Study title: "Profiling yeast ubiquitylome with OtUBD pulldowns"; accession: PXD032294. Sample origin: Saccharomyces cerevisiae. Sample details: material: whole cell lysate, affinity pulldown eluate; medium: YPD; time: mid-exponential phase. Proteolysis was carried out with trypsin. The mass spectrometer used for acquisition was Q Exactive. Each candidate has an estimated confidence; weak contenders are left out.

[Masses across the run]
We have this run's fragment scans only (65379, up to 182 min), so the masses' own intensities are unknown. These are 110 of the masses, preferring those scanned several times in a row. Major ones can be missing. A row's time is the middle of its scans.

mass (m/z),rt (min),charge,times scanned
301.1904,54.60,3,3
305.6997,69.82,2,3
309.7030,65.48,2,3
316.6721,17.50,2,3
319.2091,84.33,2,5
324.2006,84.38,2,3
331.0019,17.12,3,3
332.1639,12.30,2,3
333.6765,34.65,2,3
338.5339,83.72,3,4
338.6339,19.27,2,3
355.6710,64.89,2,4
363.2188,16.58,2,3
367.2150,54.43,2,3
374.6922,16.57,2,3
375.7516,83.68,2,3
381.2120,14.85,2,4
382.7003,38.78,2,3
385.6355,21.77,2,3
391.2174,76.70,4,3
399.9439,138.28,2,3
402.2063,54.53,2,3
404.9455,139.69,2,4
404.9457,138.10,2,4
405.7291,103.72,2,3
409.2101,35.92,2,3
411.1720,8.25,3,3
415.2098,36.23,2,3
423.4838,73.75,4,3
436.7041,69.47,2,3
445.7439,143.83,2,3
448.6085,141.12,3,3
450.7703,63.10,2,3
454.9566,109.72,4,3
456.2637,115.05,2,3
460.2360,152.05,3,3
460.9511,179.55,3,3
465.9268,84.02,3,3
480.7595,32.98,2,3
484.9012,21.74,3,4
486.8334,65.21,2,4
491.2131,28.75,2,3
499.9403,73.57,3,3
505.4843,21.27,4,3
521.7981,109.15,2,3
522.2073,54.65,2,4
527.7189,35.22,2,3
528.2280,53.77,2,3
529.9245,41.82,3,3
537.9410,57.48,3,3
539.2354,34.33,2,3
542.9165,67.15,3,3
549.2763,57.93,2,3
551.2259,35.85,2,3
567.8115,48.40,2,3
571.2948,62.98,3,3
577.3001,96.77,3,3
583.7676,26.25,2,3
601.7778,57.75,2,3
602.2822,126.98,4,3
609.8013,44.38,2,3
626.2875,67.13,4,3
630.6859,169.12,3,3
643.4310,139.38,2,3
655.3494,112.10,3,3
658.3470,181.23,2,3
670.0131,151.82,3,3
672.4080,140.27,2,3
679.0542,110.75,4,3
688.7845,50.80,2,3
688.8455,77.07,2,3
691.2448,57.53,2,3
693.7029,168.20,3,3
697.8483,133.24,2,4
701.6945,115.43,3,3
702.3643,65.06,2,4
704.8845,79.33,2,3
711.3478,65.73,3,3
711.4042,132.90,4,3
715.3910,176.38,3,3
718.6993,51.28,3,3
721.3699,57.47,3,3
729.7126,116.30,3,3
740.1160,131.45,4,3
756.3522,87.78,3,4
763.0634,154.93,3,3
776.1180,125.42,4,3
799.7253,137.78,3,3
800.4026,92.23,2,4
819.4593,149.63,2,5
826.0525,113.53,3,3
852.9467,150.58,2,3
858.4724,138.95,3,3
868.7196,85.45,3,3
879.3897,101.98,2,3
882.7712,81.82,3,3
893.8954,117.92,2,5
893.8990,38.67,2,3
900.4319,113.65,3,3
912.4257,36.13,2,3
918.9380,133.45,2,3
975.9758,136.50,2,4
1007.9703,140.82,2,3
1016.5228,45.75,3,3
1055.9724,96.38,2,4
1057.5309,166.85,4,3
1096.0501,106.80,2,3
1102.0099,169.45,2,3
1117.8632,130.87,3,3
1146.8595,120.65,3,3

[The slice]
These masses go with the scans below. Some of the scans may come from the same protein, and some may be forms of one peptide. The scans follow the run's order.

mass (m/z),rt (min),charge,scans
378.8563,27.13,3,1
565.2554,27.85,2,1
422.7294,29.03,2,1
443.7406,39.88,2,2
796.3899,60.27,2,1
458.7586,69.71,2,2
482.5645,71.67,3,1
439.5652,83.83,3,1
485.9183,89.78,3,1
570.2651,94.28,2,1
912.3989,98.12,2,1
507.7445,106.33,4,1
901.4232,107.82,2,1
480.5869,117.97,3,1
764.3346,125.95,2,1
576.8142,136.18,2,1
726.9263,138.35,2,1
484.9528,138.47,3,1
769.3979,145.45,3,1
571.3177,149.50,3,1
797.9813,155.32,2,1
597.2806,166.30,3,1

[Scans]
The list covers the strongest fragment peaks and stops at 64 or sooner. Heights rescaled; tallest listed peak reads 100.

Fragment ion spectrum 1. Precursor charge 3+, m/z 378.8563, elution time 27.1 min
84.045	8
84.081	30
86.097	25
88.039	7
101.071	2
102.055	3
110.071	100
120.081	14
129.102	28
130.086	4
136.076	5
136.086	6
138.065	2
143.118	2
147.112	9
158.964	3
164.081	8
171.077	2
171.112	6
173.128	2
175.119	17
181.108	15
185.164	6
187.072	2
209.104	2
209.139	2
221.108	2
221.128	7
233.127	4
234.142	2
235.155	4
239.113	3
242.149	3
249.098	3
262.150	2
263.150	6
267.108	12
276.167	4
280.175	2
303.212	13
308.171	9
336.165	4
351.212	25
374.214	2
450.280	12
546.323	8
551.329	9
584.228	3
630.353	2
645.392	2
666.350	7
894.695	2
Best match: HETTDTFKR (almost certain)
Peak annotations: 110.071 (imm H), 84.081 (imm K-NH3), 175.119 (y1+), 120.081 (imm F), 303.212 (y2+), 267.108 (b2+), 450.280 (y3+), 551.329 (y4+), 84.045 (imm E-H2O), 88.039 (imm D), 666.350 (y5+), 276.167 (y4++), 584.228 (b5+), 102.055 (imm E), 249.098 (b2-H2O+), 239.113 (a2+)

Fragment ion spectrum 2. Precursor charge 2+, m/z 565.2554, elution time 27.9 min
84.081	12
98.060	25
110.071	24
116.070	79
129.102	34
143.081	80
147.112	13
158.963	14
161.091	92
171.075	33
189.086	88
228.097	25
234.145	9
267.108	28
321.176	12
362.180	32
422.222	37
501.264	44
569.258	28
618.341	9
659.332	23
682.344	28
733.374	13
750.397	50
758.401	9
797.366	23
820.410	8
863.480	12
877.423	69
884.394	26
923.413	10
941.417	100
Best match: STGSDLM(ox)TSSK (almost certain)
Peak annotations: 941.417 (y9+), 161.091 (a2+), 189.086 (b2+), 877.423 (y9-CH4SO+), 422.222 (y4+), 129.102 (y1-H2O+), 171.075 (b2-H2O+), 569.258 (y5+), 682.344 (y6+), 884.394 (y8+), 228.097 (b3-H2O+), 797.366 (y7+), 733.374 (y7-CH4SO+), 147.112 (y1+), 84.081 (imm K-NH3), 321.176 (y3+), 923.413 (y9-H2O+), 234.145 (y2+), 618.341 (y6-CH4SO+)

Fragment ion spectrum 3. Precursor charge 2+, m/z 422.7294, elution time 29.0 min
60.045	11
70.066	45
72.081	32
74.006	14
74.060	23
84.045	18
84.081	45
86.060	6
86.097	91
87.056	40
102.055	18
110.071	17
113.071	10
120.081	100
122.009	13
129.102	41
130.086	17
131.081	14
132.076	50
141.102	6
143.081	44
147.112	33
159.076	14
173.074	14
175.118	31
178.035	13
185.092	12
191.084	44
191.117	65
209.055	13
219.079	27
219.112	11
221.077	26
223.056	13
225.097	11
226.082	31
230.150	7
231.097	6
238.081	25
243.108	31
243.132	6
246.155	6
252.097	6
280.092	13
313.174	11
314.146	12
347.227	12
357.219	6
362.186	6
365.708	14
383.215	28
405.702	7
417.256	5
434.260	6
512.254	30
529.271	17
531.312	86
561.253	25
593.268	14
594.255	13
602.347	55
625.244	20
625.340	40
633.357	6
Best match: NQAPSSLK (almost certain)
Peak annotations: 86.097 (imm L/I), 531.312 (y5+), 602.347 (y6+), 84.081 (imm K-NH3), 70.066 (imm P), 129.102 (y1-H2O+), 87.056 (a1+), 147.112 (y1+), 226.082 (b2-NH3+), 243.108 (b2+), 84.045 (imm Q-NH3), 130.086 (y1-NH3+), 365.708 (y7++), 314.146 (b3+), 347.227 (y3+), 60.045 (imm S), 225.097 (b2-H2O+), 434.260 (y4+)

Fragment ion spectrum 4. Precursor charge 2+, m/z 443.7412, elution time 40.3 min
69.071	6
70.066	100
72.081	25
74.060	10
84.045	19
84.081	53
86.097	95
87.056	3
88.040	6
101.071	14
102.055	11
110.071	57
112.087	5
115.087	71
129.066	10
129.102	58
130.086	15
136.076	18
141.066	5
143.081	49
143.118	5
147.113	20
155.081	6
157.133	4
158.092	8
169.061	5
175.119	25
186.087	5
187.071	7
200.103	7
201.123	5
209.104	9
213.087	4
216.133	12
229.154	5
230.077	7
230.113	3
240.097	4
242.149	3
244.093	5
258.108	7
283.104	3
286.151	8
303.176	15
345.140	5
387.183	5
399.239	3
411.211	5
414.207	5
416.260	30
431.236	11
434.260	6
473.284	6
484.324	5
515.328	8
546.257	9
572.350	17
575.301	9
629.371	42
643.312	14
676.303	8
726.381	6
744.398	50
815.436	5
Best match: AADGGVLQR (almost certain)
Peak annotations: 86.097 (imm L/I), 115.087 (a2+), 744.398 (y7+), 143.081 (b2+), 629.371 (y6+), 416.260 (y3+), 175.119 (y1+), 72.081 (imm V), 84.045 (imm Q-NH3), 572.350 (y5+), 303.176 (y2+), 101.071 (imm Q), 515.328 (y4+), 286.151 (y2-NH3+), 158.092 (y1-NH3+), 187.071 (internal AD), 230.077 (internal DGG), 258.108 (b3+), 726.381 (y7-H2O+), 88.040 (imm D), 112.087 (imm R-NH3), 815.436 (y8+), 244.093 (internal ADG), 240.097 (b3-H2O+), 242.149 (internal LQ), 230.113 (a3+)

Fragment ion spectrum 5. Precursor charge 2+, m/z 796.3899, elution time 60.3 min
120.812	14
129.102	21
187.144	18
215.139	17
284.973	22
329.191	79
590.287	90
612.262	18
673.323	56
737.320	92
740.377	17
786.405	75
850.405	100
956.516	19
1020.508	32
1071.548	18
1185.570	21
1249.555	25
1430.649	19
Best match: LTQDNGIIM(ox)SSSPGR (highly likely)
Peak annotations: 850.405 (y8+), 737.320 (y7+), 590.287 (y6+), 329.191 (y3+), 786.405 (y8-CH4SO+), 673.323 (y7-CH4SO+), 1020.508 (y10+), 956.516 (y10-CH4SO+), 612.262 (b6-NH3+), 187.144 (a2+), 215.139 (b2+)

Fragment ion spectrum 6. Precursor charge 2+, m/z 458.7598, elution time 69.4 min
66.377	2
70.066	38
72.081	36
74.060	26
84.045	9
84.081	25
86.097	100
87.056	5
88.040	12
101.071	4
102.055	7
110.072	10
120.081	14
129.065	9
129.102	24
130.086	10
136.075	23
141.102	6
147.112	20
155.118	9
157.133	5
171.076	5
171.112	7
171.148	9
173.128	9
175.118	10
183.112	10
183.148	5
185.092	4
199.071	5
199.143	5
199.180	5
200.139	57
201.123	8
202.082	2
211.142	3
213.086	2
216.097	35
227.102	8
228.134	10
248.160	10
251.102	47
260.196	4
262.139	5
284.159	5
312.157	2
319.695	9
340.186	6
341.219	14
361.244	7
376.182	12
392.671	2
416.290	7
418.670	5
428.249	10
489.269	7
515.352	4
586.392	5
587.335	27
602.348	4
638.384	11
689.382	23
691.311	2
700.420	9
Best match: NISLINDK (almost certain)
Peak annotations: 86.097 (imm L/I), 200.139 (a2+), 84.081 (imm K-NH3), 129.102 (y1-H2O+), 689.382 (y6+), 147.112 (y1+), 341.219 (internal LIN), 376.182 (y3+), 88.040 (imm D), 428.249 (b4+), 130.086 (y1-NH3+), 228.134 (b2+), 489.269 (y4+), 262.139 (y2+), 87.056 (a1+), 602.348 (y5+)

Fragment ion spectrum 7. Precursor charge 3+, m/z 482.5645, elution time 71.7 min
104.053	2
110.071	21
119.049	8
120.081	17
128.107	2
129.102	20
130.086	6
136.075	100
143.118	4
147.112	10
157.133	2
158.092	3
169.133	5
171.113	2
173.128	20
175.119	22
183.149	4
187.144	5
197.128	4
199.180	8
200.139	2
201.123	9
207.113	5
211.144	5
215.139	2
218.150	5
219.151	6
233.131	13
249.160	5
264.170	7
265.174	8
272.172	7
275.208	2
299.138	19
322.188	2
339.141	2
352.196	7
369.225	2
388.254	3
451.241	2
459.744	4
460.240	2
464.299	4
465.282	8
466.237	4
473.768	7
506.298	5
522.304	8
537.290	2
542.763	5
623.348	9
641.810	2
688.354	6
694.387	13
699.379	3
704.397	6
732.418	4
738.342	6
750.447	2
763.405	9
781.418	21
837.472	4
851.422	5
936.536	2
Best match: YYSNHSATSIFR (almost certain)
Peak annotations: 136.075 (imm Y), 175.119 (y1+), 781.418 (y7+), 110.071 (imm H), 173.128 (internal SI-CO), 299.138 (a2+), 120.081 (imm F), 694.387 (y6+), 763.405 (y7-H2O+), 201.123 (internal SI), 623.348 (y5+), 522.304 (y4+), 459.744 (y8++), 158.092 (y1-NH3+), 339.141 (internal SNH), 322.188 (y2+), 641.810 (y11++)

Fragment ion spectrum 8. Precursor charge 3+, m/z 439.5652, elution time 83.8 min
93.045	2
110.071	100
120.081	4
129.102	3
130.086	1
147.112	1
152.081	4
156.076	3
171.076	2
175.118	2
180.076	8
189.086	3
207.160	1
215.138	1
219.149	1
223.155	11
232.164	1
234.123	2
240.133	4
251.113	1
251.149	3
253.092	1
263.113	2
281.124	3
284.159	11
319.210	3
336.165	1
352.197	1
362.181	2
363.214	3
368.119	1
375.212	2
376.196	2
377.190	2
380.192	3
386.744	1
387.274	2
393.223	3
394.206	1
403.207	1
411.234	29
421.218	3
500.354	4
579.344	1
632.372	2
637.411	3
Best match: HDDEKLTAFLK (highly likely)
Peak annotations: 110.071 (imm H), 120.081 (imm F), 129.102 (y1-H2O+), 368.119 (b3+), 579.344 (y5+), 147.112 (y1+), 215.138 (internal LT), 130.086 (y1-NH3+), 253.092 (b2+)

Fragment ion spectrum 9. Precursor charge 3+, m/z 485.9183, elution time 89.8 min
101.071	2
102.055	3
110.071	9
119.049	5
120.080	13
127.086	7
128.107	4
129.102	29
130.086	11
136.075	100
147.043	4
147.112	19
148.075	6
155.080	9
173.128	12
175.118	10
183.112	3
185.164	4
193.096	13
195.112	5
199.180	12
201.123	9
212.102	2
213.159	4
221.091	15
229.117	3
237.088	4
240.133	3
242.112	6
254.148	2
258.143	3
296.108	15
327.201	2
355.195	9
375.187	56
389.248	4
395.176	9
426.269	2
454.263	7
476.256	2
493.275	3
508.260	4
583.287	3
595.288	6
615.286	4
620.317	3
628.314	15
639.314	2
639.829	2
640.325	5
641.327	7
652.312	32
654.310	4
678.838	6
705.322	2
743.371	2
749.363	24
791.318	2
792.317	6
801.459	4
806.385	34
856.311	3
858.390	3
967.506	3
Best match: LLDM(ox)SFIKDTEK (highly likely)
Peak annotations: 129.102 (y1-H2O+), 147.112 (y1+), 120.080 (imm F), 199.180 (a2+), 130.086 (y1-NH3+), 615.286 (y10++), 102.055 (imm E), 620.317 (y5+), 967.506 (y8+), 583.287 (y10-CH4SO++), 258.143 (y2-H2O+), 705.322 (b6-H2O+)

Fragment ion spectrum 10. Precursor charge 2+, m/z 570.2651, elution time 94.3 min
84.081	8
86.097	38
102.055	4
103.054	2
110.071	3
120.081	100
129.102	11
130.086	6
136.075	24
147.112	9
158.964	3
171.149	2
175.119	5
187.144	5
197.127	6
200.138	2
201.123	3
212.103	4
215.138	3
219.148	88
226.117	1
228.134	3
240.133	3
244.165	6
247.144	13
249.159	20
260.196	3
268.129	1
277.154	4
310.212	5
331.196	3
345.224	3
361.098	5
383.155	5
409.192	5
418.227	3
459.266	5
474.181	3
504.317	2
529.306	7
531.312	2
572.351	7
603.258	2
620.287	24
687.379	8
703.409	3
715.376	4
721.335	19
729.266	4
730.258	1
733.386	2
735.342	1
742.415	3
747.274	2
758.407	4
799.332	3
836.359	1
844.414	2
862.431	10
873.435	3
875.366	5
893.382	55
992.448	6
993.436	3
Best match: FVGDTPNC(mmts)LK (almost certain)
Peak annotations: 120.081 (imm F), 219.148 (a2+), 893.382 (y8+), 86.097 (imm L/I), 620.287 (y5+), 721.335 (y6+), 247.144 (b2+), 129.102 (y1-H2O+), 147.112 (y1+), 84.081 (imm K-NH3), 992.448 (y9+), 130.086 (y1-NH3+), 361.098 (internal PNC(mmts)), 409.192 (y3+), 875.366 (y8-H2O+), 212.103 (internal PN), 260.196 (y2+), 474.181 (internal PNC(mmts)L), 603.258 (y5-NH3+), 836.359 (y7+)

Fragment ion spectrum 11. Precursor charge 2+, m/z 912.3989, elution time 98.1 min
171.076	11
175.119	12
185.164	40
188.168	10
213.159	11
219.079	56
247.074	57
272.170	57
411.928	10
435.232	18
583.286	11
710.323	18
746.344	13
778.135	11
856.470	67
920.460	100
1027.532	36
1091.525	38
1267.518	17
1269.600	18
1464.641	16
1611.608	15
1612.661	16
Best match: DMIDEEGNPIM(ox)QYPR (almost certain)
Peak annotations: 920.460 (y7+), 272.170 (y2+), 247.074 (b2+), 219.079 (a2+), 1091.525 (y9+), 1027.532 (y9-CH4SO+), 435.232 (y3+), 710.323 (y5+), 1464.641 (y12+), 175.119 (y1+)

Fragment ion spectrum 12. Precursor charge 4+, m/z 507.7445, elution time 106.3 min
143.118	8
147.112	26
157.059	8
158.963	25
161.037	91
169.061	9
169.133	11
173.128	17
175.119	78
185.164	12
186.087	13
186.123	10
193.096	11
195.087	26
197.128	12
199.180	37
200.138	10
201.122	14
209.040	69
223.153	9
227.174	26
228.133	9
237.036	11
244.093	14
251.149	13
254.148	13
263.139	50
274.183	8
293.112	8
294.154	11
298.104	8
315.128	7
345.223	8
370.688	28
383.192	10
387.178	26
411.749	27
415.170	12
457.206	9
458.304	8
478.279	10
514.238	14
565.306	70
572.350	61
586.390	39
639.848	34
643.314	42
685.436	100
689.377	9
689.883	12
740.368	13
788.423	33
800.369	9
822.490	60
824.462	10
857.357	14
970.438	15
Best match: SC(mmts)GYGHVGDGNIHLNIAVR (almost certain)
Peak annotations: 685.436 (y6+), 175.119 (y1+), 209.040 (a2+), 572.350 (y5+), 822.490 (y7+), 639.848 (y12++), 411.749 (y7++), 415.170 (internal GYGH), 689.883 (y13++ isotope), 294.154 (internal GHV), 237.036 (b2+), 478.279 (internal NIHL), 689.377 (y13++), 274.183 (y2+), 345.223 (y3+), 458.304 (y4+)

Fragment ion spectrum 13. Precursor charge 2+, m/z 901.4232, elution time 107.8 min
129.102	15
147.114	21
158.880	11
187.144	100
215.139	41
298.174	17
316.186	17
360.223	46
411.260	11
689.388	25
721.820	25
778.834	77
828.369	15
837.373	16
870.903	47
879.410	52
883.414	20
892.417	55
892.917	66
Best match: no reliable match

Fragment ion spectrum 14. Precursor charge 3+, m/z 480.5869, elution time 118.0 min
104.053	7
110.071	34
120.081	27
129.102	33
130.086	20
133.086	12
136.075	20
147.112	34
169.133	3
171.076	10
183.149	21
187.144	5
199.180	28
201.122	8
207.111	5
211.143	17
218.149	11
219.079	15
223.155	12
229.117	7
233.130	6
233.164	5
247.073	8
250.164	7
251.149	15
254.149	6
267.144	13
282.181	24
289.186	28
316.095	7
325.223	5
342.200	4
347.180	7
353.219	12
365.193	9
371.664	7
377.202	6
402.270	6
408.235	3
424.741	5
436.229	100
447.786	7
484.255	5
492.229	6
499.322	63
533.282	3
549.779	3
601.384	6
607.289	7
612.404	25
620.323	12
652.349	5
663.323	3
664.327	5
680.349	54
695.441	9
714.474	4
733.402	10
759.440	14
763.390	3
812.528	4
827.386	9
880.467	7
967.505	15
Compared with scan 9, the neutral mass is about 15.99 Da lighter. Recurring here: scan 9's y1+, y5+ and y8+. Moved by the same mass, divided by the ion's charge: that scan's y10++ to 607.289.
Best match: LLDMSFIKDTEK (almost certain)
Peak annotations: 147.112 (y1+), 129.102 (y1-H2O+), 199.180 (a2+), 120.081 (imm F), 130.086 (y1-NH3+), 967.505 (y8+), 620.323 (y5+), 733.402 (y6+), 880.467 (y7+), 104.053 (imm M), 607.289 (y10++), 492.229 (y4+), 377.202 (y3+), 484.255 (y8++), 342.200 (b3+), 549.779 (y9++)

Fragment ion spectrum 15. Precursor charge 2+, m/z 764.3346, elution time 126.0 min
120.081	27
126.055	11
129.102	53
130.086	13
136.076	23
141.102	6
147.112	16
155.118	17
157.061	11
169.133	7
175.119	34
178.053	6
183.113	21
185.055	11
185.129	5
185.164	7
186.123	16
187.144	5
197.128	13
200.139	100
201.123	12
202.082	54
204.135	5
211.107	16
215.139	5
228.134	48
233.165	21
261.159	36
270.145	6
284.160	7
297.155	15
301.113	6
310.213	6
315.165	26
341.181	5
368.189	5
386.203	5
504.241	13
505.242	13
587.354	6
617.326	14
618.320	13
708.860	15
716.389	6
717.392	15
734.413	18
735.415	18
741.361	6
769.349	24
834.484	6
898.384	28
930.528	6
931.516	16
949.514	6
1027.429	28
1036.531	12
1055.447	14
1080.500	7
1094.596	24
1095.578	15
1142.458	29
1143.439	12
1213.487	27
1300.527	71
Best match: NLSADEEC(mmts)FNAIR (almost certain)
Peak annotations: 200.139 (a2+), 1300.527 (y11+), 228.134 (b2+), 175.119 (y1+), 1142.458 (y9+), 1027.429 (y8+), 898.384 (y7+), 120.081 (imm F), 1213.487 (y10+), 315.165 (b3+), 769.349 (y6+), 183.113 (internal LS-H2O), 211.107 (b2-NH3+), 297.155 (b3-H2O+), 201.123 (internal LS), 386.203 (b4+), 368.189 (b4-H2O+), 185.129 (internal AI)

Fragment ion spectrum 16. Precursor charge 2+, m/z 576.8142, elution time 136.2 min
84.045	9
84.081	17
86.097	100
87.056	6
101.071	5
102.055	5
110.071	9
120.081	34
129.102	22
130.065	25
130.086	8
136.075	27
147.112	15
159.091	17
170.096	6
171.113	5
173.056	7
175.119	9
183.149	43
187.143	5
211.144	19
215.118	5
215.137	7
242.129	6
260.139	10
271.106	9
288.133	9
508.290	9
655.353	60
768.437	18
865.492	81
Best match: WTPIFYAVR (almost certain)
Peak annotations: 86.097 (imm L/I), 865.492 (y7+), 655.353 (y5+), 183.149 (internal PI-CO), 120.081 (imm F), 136.075 (imm Y), 211.144 (internal PI), 768.437 (y6+), 159.091 (imm W), 260.139 (a2+), 288.133 (b2+), 508.290 (y4+), 175.119 (y1+), 171.113 (internal AV)

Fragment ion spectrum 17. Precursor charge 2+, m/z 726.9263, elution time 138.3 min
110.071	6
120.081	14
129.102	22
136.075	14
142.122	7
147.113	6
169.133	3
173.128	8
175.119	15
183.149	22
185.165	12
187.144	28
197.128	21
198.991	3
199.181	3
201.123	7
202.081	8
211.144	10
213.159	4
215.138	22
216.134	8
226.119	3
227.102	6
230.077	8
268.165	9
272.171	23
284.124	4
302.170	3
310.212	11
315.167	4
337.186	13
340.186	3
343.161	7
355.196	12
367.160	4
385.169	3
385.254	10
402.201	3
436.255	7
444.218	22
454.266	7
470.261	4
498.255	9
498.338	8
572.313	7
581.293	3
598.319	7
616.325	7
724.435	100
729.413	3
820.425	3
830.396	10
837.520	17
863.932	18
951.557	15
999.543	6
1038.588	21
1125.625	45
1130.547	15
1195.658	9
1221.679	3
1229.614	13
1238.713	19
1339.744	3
Best match: ITLSSNLPEIIPR (almost certain)
Peak annotations: 724.435 (y6+), 1125.625 (y10+), 187.144 (a2+), 272.171 (y2+), 215.138 (b2+), 183.149 (internal LP-CO), 197.128 (b2-H2O+), 1038.588 (y9+), 1238.713 (y11+), 837.520 (y7+), 951.557 (y8+), 175.119 (y1+), 310.212 (b3-H2O+), 385.254 (y3+), 211.144 (internal LP), 498.338 (y4+), 202.081 (internal SN), 173.128 (internal LS-CO), 201.123 (internal LS), 598.319 (b6-H2O+), 616.325 (b6+), 227.102 (internal PE), 315.167 (internal SNL), 1339.744 (y12+), 302.170 (internal TLS), 729.413 (b7+), 340.186 (internal LPE), 1221.679 (y11-NH3+)

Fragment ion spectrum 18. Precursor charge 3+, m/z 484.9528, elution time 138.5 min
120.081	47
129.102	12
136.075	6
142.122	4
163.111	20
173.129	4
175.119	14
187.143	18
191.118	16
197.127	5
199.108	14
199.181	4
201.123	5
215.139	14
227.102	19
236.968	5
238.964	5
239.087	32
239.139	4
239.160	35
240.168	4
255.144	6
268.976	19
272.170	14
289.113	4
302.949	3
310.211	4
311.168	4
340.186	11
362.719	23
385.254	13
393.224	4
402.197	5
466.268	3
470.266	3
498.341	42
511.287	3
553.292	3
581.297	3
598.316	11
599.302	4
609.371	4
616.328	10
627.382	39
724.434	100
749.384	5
The same neutral mass as scan 17, at another charge and at about the same time. Shared peaks include that scan's b2+, b6+, y1+, y2+, y3+, y4+ and y6+.
Best match: ITLSSNLPEIIPR (almost certain)
Peak annotations: 724.434 (y6+), 498.341 (y4+), 627.382 (y5+), 362.719 (y6++), 227.102 (internal PE), 187.143 (a2+), 175.119 (y1+), 199.108 (internal PE-CO), 215.139 (b2+), 272.170 (y2+), 385.254 (y3+), 340.186 (internal LPE), 598.316 (b6-H2O+), 616.328 (b6+), 255.144 (y2-NH3+), 402.197 (internal LSSN), 201.123 (internal LS), 197.127 (b2-H2O+), 609.371 (y5-H2O+), 310.211 (b3-H2O+), 173.129 (internal LS-CO), 289.113 (internal SSN), 599.302 (b6-NH3+), 511.287 (y9-NH3++)

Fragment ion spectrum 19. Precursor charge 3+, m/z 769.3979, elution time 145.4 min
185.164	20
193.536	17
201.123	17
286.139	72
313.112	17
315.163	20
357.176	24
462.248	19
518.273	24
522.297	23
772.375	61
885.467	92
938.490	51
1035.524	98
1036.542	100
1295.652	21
Best match: KINDAETIIDGTPSELFDTVK (highly likely)
Peak annotations: 1035.524 (y9+), 885.467 (b8+), 286.139 (internal IDG), 772.375 (b7+), 938.490 (y8+), 518.273 (y9++), 462.248 (y4+), 201.123 (internal TV)

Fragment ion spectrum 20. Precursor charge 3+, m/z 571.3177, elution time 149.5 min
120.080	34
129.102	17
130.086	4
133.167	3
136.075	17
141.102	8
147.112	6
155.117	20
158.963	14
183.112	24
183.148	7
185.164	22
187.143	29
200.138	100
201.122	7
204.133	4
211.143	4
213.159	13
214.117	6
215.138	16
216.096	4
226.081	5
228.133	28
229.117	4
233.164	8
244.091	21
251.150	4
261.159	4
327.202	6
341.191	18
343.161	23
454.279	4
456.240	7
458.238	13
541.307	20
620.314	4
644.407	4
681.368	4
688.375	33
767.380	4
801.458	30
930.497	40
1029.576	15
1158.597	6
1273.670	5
Best match: NILVNEVEIFSLHGK (almost certain)
Peak annotations: 200.138 (a2+), 930.497 (y8+), 120.080 (imm F), 688.375 (y6+), 801.458 (y7+), 228.133 (b2+), 183.112 (internal SL-H2O), 343.161 (internal VNE), 185.164 (internal LV-CO), 244.091 (internal NE), 541.307 (y5+), 341.191 (y3+), 129.102 (y1-H2O+), 1029.576 (y9+), 213.159 (internal LV), 233.164 (internal IF-CO), 456.240 (internal LVNE), 201.122 (internal SL), 327.202 (internal LVN), 147.112 (y1+), 214.117 (internal VN), 226.081 (internal NE-H2O), 204.133 (y2+), 130.086 (y1-NH3+), 251.150 (internal LH), 229.117 (internal EV), 261.159 (internal IF), 454.279 (y4+), 216.096 (internal NE-CO)

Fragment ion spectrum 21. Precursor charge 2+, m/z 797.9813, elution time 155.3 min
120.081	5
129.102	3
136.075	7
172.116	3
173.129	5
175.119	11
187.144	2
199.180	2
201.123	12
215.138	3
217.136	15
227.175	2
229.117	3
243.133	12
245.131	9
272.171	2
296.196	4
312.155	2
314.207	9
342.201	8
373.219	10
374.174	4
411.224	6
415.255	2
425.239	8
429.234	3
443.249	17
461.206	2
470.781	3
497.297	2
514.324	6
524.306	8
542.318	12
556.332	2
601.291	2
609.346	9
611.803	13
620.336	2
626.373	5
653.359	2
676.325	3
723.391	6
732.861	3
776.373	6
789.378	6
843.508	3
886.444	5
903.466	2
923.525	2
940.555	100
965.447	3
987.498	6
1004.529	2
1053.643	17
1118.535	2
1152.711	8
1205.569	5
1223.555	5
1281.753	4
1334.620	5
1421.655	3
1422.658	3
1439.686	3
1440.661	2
Best match: SLLEVIPGSAQLVIR (almost certain)
Peak annotations: 940.555 (y9+), 443.249 (b4+), 1053.643 (y10+), 243.133 (internal LE), 542.318 (b5+), 201.123 (b2+), 175.119 (y1+), 314.207 (b3+), 342.201 (internal LEV), 1152.711 (y11+), 524.306 (b5-H2O+), 425.239 (b4-H2O+), 514.324 (a5+), 173.129 (a2+), 1281.753 (y12+), 296.196 (b3-H2O+), 843.508 (y8+), 215.138 (internal LE-CO), 470.781 (y9++), 229.117 (internal EV), 227.175 (internal LL), 415.255 (a4+), 199.180 (internal LL-CO), 923.525 (y9-NH3+)

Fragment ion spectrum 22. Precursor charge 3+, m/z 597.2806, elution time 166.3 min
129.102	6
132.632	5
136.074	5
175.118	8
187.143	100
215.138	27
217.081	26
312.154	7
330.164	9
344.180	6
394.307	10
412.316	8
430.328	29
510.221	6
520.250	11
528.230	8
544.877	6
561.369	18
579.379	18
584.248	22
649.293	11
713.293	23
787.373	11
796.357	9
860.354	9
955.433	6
Best match: SELSEILSAFEFM(ox)DR (highly likely)
Peak annotations: 217.081 (b2+), 713.293 (y5+), 584.248 (y4+), 787.373 (y13++), 649.293 (y5-CH4SO+), 520.250 (y4-CH4SO+), 860.354 (y6+), 330.164 (b3+), 796.357 (y6-CH4SO+), 528.230 (b5-H2O+), 175.118 (y1+), 312.154 (b3-H2O+)

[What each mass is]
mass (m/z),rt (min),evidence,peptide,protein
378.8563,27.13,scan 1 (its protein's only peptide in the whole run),HETTDTFKR,ELG1 (rests on one peptide)
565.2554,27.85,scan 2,STGSDLM(ox)TSSK,PHO81
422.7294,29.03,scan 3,NQAPSSLK,SPB4
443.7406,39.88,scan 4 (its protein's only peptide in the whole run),AADGGVLQR,RIB3 (rests on one peptide)
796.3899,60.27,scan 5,LTQDNGIIM(ox)SSSPGR,PHO81
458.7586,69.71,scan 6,NISLINDK,SPB4
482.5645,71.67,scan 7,YYSNHSATSIFR,SPB4
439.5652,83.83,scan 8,HDDEKLTAFLK,DLD3
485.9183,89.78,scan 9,LLDM(ox)SFIKDTEK,SPB4
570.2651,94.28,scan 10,FVGDTPNC(mmts)LK,PHO81
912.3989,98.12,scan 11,DMIDEEGNPIM(ox)QYPR,DNF1
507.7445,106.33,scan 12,SC(mmts)GYGHVGDGNIHLNIAVR,DLD3
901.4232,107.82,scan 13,unknown,-
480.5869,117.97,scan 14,LLDMSFIKDTEK,SPB4
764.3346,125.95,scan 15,NLSADEEC(mmts)FNAIR,HSM3
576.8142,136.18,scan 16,WTPIFYAVR,PHO81
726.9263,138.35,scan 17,ITLSSNLPEIIPR,PHO81
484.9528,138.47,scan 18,ITLSSNLPEIIPR,PHO81
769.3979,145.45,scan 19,KINDAETIIDGTPSELFDTVK,CFT2
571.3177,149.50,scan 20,NILVNEVEIFSLHGK,SPB4
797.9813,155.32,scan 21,SLLEVIPGSAQLVIR,PHO81
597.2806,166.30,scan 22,SELSEILSAFEFM(ox)DR,DLD3

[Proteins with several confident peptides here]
- Scans 2, 5, 10, 16, 17, 18 and 21: 6 peptides of Phosphate system positive regulatory protein PHO81 (PHO81, P17442). These scans cover residues 593-601, 727-754, 880-890, 975-989 and 1078-1087 of its 1178 residues.
- Scans 3, 6, 7, 9, 14 and 20: 5 peptides of ATP-dependent rRNA helicase SPB4 (SPB4, P25808). These scans cover residues 177-188, 230-237, 288-302, 435-446 and 515-522 of its 606 residues.
- Scans 8, 12 and 22: 3 peptides of D-2-hydroxyglutarate--pyruvate transhydrogenase DLD3 (DLD3, P39976). These scans cover residues 269-283, 319-329 and 408-426 of its 496 residues.